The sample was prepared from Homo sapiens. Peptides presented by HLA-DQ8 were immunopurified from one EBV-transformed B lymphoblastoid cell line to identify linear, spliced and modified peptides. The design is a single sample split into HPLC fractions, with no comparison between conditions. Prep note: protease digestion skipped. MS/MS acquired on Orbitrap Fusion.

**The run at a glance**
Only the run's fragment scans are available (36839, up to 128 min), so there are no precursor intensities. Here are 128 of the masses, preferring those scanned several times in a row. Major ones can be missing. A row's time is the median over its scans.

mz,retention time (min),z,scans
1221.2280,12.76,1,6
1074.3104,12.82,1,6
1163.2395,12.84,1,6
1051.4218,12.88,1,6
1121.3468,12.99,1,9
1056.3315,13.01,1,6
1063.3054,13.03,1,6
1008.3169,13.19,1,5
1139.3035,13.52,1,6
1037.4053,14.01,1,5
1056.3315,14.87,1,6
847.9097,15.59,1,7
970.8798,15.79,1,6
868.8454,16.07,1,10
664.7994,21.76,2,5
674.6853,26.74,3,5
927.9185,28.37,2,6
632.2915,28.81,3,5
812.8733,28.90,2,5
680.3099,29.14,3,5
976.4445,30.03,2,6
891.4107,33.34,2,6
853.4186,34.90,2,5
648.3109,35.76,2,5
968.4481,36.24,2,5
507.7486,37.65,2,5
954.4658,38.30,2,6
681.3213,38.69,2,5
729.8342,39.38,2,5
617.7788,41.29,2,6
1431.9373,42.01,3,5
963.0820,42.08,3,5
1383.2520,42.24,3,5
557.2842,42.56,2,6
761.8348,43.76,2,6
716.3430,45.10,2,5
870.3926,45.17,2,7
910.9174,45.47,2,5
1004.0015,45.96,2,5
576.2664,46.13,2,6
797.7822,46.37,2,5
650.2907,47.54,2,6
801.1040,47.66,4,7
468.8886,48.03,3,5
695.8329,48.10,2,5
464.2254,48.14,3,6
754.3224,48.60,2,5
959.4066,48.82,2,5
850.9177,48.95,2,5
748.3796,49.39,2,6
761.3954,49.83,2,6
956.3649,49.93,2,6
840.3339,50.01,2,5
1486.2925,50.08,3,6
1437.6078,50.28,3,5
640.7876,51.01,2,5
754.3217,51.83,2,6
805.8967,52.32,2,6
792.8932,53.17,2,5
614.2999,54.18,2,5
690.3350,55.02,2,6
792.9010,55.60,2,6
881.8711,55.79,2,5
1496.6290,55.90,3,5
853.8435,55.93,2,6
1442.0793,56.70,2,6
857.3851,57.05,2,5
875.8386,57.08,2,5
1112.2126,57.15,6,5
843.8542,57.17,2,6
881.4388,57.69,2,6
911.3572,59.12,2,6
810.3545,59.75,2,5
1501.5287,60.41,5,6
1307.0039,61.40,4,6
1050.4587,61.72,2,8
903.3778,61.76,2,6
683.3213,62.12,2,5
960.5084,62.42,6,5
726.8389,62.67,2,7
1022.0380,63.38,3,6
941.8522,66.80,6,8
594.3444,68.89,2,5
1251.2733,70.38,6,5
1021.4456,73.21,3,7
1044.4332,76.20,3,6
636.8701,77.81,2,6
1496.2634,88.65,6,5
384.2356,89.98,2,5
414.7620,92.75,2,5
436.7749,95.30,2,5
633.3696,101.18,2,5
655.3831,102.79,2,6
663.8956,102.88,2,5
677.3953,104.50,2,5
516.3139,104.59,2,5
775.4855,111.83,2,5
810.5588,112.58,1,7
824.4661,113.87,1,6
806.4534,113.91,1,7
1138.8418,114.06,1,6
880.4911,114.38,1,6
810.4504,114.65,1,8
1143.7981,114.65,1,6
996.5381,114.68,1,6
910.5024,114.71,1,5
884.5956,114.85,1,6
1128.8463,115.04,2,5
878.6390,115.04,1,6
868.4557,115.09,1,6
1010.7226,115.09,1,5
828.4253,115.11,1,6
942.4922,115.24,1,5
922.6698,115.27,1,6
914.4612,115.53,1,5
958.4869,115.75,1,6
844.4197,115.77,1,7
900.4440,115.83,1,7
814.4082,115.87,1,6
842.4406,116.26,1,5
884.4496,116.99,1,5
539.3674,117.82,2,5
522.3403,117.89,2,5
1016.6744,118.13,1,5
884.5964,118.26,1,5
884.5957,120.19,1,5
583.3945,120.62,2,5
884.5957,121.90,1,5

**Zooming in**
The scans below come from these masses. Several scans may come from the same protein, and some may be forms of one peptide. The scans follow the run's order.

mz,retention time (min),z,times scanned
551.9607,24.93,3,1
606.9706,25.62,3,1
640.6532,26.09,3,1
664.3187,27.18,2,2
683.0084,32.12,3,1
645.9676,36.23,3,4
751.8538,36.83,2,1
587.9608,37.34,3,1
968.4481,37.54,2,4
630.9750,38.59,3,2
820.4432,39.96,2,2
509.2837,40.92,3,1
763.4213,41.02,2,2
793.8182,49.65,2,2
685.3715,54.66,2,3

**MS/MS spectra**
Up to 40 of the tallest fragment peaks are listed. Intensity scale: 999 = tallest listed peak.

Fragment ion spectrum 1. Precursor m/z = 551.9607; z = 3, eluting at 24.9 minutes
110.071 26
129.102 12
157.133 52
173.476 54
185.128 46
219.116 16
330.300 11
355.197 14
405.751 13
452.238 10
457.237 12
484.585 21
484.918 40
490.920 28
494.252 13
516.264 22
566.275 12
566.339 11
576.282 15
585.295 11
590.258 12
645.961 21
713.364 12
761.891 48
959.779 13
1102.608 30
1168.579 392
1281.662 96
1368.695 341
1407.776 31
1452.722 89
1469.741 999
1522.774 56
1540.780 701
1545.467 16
Proposed peptide: LATSIHQSQLDRER (confidence 99%)
Explained peaks:
mz,ion
110.071,imm H
157.133,a2
185.128,b2
355.197,b4-H2O
452.238,y7 2+
457.237,internal QSQL
516.264,y8 2+
576.282,y9-NH3 2+
761.891,y13-H2O 2+
1168.579,y9
1281.662,y10
1368.695,y11
1452.722,y12-NH3
1469.741,y12
1522.774,y13-H2O
1540.780,y13

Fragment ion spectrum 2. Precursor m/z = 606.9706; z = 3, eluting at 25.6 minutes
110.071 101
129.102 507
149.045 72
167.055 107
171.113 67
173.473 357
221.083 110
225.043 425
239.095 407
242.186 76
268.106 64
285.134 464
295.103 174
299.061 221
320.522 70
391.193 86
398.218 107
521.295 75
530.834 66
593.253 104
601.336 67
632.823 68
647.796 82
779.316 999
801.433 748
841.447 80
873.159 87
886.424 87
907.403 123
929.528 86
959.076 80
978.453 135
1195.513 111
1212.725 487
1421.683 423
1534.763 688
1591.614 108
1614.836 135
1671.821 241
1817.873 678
Proposed peptide: FHLKVTDAKGESDTDR (confidence 99%)
Explained peaks:
mz,ion
110.071,imm H
285.134,b2
391.193,y3
398.218,b3
593.253,y5
779.316,y7
841.447,b7
907.403,y8
978.453,y9
1421.683,y13
1534.763,y14
1671.821,y15

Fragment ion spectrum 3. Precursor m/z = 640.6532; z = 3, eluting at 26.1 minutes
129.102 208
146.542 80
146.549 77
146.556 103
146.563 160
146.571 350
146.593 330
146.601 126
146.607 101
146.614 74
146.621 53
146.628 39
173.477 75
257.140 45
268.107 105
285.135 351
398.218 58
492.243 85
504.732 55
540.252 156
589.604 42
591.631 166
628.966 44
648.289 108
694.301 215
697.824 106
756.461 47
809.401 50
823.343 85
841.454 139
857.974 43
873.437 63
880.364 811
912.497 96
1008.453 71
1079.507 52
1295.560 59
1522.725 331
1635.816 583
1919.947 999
Relative to scan 2, this peptide measures about 101.05 Da heavier. Recurring here: that scan's b2, b3 and b7. Moved by the same mass: scan 2's y3 to 492.243 (y4 here), y5 to 694.301 (y6 here), y7 to 880.364 (y8 here), y8 to 1008.453 (y9 here), y9 to 1079.507 (y10 here).
Proposed peptide: FHLKVTDAKGESDTDRT (confidence 99%)
Explained peaks:
mz,ion
257.140,a2
285.135,b2
398.218,b3
492.243,y4
504.732,y9 2+
540.252,y10 2+
591.631,y16 3+
648.289,y12 2+
694.301,y6
697.824,y13 2+
809.401,y15-H2O 2+
823.343,y7
841.454,b7
880.364,y8
912.497,b8
1008.453,y9
1079.507,y10
1295.560,y12
1522.725,y14
1635.816,y15
1919.947,parent

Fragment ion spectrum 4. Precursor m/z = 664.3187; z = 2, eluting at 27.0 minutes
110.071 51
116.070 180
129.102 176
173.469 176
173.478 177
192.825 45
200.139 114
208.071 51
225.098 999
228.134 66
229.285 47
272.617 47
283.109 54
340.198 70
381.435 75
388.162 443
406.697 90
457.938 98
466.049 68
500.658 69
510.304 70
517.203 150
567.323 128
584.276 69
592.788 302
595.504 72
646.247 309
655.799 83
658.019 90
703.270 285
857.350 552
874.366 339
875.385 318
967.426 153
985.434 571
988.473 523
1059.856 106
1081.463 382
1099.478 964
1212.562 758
Proposed peptide: SHYEEGPGKNLP (confidence 99%)
Explained peaks:
mz,ion
110.071,imm H
116.070,y1
200.139,internal NL-CO
225.098,b2
228.134,internal NL
340.198,internal GPGK
388.162,b3
510.304,internal PGKNL
517.203,b4
646.247,b5
655.799,parent-NH3 2+
703.270,b6
857.350,b8
967.426,b9-H2O
985.434,b9
1081.463,b10-H2O
1099.478,b10
1212.562,b11

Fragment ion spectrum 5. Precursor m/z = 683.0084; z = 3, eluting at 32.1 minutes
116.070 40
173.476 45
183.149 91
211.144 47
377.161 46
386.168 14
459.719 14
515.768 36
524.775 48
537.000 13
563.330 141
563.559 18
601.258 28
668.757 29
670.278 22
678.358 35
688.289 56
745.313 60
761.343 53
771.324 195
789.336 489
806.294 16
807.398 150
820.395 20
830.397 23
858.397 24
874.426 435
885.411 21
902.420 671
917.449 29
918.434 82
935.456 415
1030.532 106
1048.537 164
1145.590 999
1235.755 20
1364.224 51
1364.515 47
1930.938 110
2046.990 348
Proposed peptide: REEEGSTIPIQEDYRKP (confidence 99%)
Explained peaks:
mz,ion
116.070,y1
183.149,internal IP-CO
211.144,internal IP
386.168,b7-H2O 2+
459.719,y7-NH3 2+
515.768,y8-H2O 2+
524.775,y8 2+
563.330,y4
601.258,b5
670.278,b6-H2O
678.358,y5
688.289,b6
761.343,a7
771.324,b7-H2O
789.336,b7
807.398,y6
874.426,a8
902.420,b8
917.449,y7-H2O
918.434,y7-NH3
935.456,y7
1030.532,y8-H2O
1048.537,y8
1145.590,y9

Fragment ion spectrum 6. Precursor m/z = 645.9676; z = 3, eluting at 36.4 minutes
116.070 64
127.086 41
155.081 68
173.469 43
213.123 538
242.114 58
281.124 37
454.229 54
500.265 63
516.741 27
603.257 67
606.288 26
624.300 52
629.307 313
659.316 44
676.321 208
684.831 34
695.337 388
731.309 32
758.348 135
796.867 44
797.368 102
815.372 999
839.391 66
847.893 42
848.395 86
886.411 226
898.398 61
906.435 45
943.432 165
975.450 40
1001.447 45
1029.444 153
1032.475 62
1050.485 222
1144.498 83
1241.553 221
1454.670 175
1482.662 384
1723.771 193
Proposed peptide: GPSPPSTAPGGSGAGEERMPP (confidence 99%)
Explained peaks:
mz,ion
116.070,y1
127.086,a2
155.081,b2
213.123,y2
242.114,b3
454.229,internal PPSTA
500.265,y4
606.288,b7-H2O
624.300,b7
629.307,y5
695.337,b8
758.348,y6
796.867,b18 2+
797.368,y7-H2O
815.372,y7
847.893,y18 2+
886.411,y8
906.435,b11
943.432,y9
975.450,b12-H2O
1032.475,b13-H2O
1050.485,b13
1144.498,y12
1241.553,y13
1482.662,y16-H2O
1723.771,b19

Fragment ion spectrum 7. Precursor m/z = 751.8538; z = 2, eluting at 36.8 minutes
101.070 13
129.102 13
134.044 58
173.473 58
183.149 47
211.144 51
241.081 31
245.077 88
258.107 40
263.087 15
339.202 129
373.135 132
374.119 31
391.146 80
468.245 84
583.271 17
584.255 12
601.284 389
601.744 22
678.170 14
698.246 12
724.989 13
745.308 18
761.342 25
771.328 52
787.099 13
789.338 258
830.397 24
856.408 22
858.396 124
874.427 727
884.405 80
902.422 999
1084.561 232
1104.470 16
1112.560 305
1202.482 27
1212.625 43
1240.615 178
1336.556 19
Relative to scan 5, this peptide measures about 544.31 Da lighter. Recurring here: that scan's b7 and b8. Moved by the same mass: scan 5's y5 to 134.044 (y1 here), y6 to 263.087 (y2 here), y7 to 391.146 (y3 here), y9 to 601.284 (y5 here).
Proposed peptide: REEEGSTIPIQED (confidence 90%)
Explained peaks:
mz,ion
101.070,imm Q
134.044,y1
183.149,internal IP-CO
211.144,internal IP
245.077,y2-H2O
258.107,internal QE
263.087,y2
339.202,internal PIQ
373.135,y3-H2O
374.119,y3-NH3
391.146,y3
468.245,internal PIQE
583.271,y5-H2O
584.255,y5-NH3
601.284,y5
761.342,a7
771.328,b7-H2O
789.338,b7
874.427,a8
884.405,b8-H2O
902.422,b8
1084.561,a10
1112.560,b10
1212.625,a11
1240.615,b11

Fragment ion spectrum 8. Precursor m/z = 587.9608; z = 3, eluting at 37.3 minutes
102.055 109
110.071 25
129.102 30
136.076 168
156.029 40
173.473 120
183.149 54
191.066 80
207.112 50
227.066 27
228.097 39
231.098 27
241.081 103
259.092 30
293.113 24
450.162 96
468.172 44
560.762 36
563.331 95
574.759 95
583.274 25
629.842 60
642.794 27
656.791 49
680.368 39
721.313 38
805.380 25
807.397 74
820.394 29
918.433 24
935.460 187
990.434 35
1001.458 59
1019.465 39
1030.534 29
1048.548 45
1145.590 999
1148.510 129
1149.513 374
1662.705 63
Against scan 5, the neutral mass is about 285.14 Da lighter. The peaks in common include scan 5's y4, y6, y7, y8 and y9.
Proposed peptide: EEGSTIPIQEDYRKP (confidence 99%)
Explained peaks:
mz,ion
102.055,a1
136.076,imm Y
231.098,a2
241.081,b2-H2O
259.092,b2
563.331,y4
583.274,internal PIQED
629.842,y10 2+
680.368,y11 2+
807.397,y6
918.433,y7-NH3
935.460,y7
1030.534,y8-H2O
1048.548,y8
1145.590,y9

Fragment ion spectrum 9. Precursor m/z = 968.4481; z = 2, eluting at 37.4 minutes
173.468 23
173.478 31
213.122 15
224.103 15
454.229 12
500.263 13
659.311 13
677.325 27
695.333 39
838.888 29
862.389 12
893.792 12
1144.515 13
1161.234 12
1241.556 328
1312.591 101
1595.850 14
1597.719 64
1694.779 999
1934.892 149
The same neutral mass as scan 6, in a different charge state. Shared peaks include scan 6's b8, y2, y4, y12 and y13.
Proposed peptide: GPSPPSTAPGGSGAGEERMPP (confidence 90%)
Explained peaks:
mz,ion
213.122,y2
224.103,b3-H2O
454.229,internal PPSTA
500.263,y4
677.325,b8-H2O
695.333,b8
838.888,y18-H2O 2+
862.389,b19 2+
1144.515,y12
1241.556,y13
1312.591,y14
1597.719,y17
1694.779,y18

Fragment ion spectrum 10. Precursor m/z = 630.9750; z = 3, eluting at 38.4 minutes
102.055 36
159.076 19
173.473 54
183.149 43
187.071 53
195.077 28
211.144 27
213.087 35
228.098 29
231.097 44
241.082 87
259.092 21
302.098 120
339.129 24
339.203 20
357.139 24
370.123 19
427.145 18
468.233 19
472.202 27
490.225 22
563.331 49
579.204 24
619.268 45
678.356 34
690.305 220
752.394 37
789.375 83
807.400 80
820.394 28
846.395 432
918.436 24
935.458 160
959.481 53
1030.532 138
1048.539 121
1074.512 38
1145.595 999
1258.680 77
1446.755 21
Against scan 8, this peptide measures about 129.04 Da heavier. Recurring here: scan 8's b2, y4, y6, y7, y8 and y9.
Proposed peptide: EEEGSTIPIQEDYRKP (confidence 99%)
Explained peaks:
mz,ion
102.055,a1
183.149,internal IP-CO
211.144,internal IP
231.097,a2
241.082,b2-H2O
259.092,b2
339.203,internal PIQ
370.123,b3-H2O
427.145,b4-H2O
468.233,y7 2+
563.331,y4
678.356,y5
752.394,y13 2+
807.400,y6
918.436,y7-NH3
935.458,y7
1030.532,y8-H2O
1048.539,y8
1145.595,y9
1258.680,y10
1446.755,y12
Probable co-eluting peptide: DADIGVAEAERD (2+, m/z 630.79): b2 187.071, b3 302.098, b5 472.202, y4 490.225, y5 619.268, y6 690.305, y7 789.375, y8 846.395, y9 959.481, y10 1074.512

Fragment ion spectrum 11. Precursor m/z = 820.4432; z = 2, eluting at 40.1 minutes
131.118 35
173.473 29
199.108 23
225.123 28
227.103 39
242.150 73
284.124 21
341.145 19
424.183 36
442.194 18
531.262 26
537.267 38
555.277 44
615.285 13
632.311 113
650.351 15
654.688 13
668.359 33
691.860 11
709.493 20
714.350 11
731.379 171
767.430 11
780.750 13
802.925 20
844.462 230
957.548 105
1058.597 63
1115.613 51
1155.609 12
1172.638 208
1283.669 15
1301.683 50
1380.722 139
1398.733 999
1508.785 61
Proposed peptide: IQPEGGTIIVTQNRN (confidence 99%)
Explained peaks:
mz,ion
199.108,internal PE-CO
225.123,b2-NH3
227.103,internal PE
242.150,b2
284.124,internal PEG
341.145,internal PEGG
442.194,internal PEGGT
531.262,y4
555.277,internal PEGGTI
615.285,y5-NH3
632.311,y5
714.350,y6-NH3
731.379,y6
844.462,y7
957.548,y8
1058.597,y9
1115.613,y10
1155.609,y11-NH3
1172.638,y11
1283.669,y12-H2O
1301.683,y12
1380.722,y13-H2O
1398.733,y13
1508.785,y14-H2O

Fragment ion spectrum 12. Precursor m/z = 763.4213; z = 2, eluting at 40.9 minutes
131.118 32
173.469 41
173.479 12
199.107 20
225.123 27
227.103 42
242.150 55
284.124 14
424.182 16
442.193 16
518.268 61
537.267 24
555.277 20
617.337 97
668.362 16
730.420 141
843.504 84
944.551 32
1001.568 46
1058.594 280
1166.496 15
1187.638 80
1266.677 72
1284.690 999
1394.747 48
Compared with scan 11, this peptide measures about 114.04 Da lighter. Shared peaks include that scan's b2. Moved by the same mass: that scan's y5 to 518.268 (y4 here), y6 to 617.337 (y5 here), y7 to 730.420 (y6 here), y8 to 843.504 (y7 here), y9 to 944.551 (y8 here).
Proposed peptide: IQPEGGTIIVTQNR (confidence 99%)
Explained peaks:
mz,ion
199.107,internal PE-CO
225.123,b2-NH3
227.103,internal PE
242.150,b2
284.124,internal PEG
442.193,internal PEGGT
518.268,y4
555.277,internal PEGGTI
617.337,y5
730.420,y6
843.504,y7
944.551,y8
1001.568,y9
1058.594,y10
1187.638,y11
1266.677,y12-H2O
1284.690,y12
1394.747,y13-H2O

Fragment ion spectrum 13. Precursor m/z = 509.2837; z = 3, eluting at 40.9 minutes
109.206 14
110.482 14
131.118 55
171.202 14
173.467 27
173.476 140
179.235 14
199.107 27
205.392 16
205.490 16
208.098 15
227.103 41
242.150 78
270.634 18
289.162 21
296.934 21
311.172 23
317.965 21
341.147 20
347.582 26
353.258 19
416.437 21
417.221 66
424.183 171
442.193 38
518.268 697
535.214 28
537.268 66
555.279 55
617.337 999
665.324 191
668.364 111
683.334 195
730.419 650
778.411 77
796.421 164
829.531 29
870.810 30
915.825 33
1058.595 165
Same neutral mass as scan 12, at another charge and at about the same time. Shared peaks include scan 12's b2, y4, y5, y6 and y10.
Proposed peptide: IQPEGGTIIVTQNR (confidence 99%)
Explained peaks:
mz,ion
199.107,internal PE-CO
227.103,internal PE
242.150,b2
289.162,y2
341.147,internal PEGG
417.221,y3
442.193,internal PEGGT
518.268,y4
555.279,internal PEGGTI
617.337,y5
665.324,b7-H2O
683.334,b7
730.419,y6
778.411,b8-H2O
796.421,b8
1058.595,y10

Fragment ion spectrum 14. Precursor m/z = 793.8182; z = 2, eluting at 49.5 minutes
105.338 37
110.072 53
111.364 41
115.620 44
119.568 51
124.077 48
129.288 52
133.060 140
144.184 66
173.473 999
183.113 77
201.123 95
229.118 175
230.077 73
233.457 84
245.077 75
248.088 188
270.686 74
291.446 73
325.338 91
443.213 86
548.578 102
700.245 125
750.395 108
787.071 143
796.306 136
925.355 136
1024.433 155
Proposed peptide: LDEDEDAHVWEDN (confidence 90%)
Explained peaks:
mz,ion
110.072,imm H
133.060,y1
201.123,a2
229.118,b2
230.077,y2-H2O
248.088,y2
925.355,b8
1024.433,b9

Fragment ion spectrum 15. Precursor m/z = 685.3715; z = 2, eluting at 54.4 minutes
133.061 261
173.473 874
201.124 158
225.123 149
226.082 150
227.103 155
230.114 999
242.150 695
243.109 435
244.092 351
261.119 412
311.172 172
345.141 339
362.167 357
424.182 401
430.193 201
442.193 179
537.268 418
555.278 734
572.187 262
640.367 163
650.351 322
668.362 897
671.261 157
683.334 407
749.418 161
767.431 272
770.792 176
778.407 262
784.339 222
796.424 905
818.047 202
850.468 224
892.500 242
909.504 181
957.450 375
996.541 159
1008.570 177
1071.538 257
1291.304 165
Against scan 13, the neutral mass is about 156.10 Da lighter. Shared peaks include scan 13's b2, b7 and b8. Moved by the same mass: that scan's y2 to 133.061 (y1 here), y3 to 261.119 (y2 here), y4 to 362.167 (y3 here).
Proposed peptide: IQPEGGTIIVTQN (confidence 99%)
Explained peaks:
mz,ion
133.061,y1
225.123,b2-NH3
242.150,b2
243.109,y2-H2O
244.092,y2-NH3
261.119,y2
345.141,y3-NH3
362.167,y3
442.193,internal PEGGT
555.278,internal PEGGTI
683.334,b7
778.407,b8-H2O
796.424,b8
909.504,b9
1008.570,b10

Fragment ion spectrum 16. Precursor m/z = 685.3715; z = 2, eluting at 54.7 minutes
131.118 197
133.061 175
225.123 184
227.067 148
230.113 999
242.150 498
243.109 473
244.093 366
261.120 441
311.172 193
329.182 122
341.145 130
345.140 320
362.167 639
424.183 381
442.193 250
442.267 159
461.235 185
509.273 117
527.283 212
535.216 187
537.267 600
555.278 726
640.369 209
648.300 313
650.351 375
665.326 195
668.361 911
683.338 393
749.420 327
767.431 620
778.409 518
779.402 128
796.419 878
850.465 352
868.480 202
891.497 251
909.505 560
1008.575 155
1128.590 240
Same precursor as scan 15 and at about the same time. Shared peaks include scan 15's b2, b7, b8, b9, b10, y1, y2 and y3.
Proposed peptide: IQPEGGTIIVTQN (confidence 99%)
Explained peaks:
mz,ion
133.061,y1
225.123,b2-NH3
230.113,internal TQ
242.150,b2
243.109,y2-H2O
244.093,y2-NH3
261.120,y2
311.172,internal VTQ-H2O
329.182,internal VTQ
341.145,internal PEGG
345.140,y3-NH3
362.167,y3
442.193,internal PEGGT
442.267,internal IVTQ
461.235,y4
555.278,internal PEGGTI
665.326,b7-H2O
683.338,b7
778.409,b8-H2O
796.419,b8
891.497,b9-H2O
909.505,b9
1008.575,b10
1128.590,y11

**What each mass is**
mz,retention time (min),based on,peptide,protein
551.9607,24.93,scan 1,LATSIHQSQLDRER,TRAF1
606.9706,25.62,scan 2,FHLKVTDAKGESDTDR,KIAA0319L
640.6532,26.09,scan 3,FHLKVTDAKGESDTDRT,KIAA0319L
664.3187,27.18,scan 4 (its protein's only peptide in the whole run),SHYEEGPGKNLP,COX7C (rests on one peptide)
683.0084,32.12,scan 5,REEEGSTIPIQEDYRKP,CD27
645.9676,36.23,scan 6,GPSPPSTAPGGSGAGEERMPP,IL2RB
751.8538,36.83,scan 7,REEEGSTIPIQED,CD27
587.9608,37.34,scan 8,EEGSTIPIQEDYRKP,CD27
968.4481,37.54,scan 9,GPSPPSTAPGGSGAGEERMPP,IL2RB
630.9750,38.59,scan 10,EEEGSTIPIQEDYRKP,CD27
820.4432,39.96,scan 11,IQPEGGTIIVTQNRN,SLAMF7
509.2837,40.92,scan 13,IQPEGGTIIVTQNR,SLAMF7
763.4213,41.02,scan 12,IQPEGGTIIVTQNR,SLAMF7
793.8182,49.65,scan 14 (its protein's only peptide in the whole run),LDEDEDAHVWEDN,SEM1 (rests on one peptide)
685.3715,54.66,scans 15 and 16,IQPEGGTIIVTQN,SLAMF7

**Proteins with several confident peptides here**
- Scans 2 and 3: 2 peptides of Dyslexia-associated protein KIAA0319-like protein (KIAA0319L, Q8IZA0). These scans cover residues 762-778 of its 1049 residues.
- Scans 5, 7, 8 and 10: 4 peptides of CD27 antigen (CD27, P26842). These scans cover residues 238-254 of its 260 residues.
- Scans 11, 12, 13, 15 and 16: 3 peptides of SLAM family member 7 (SLAMF7, Q9NQ25). These scans cover residues 63-77 of its 335 residues.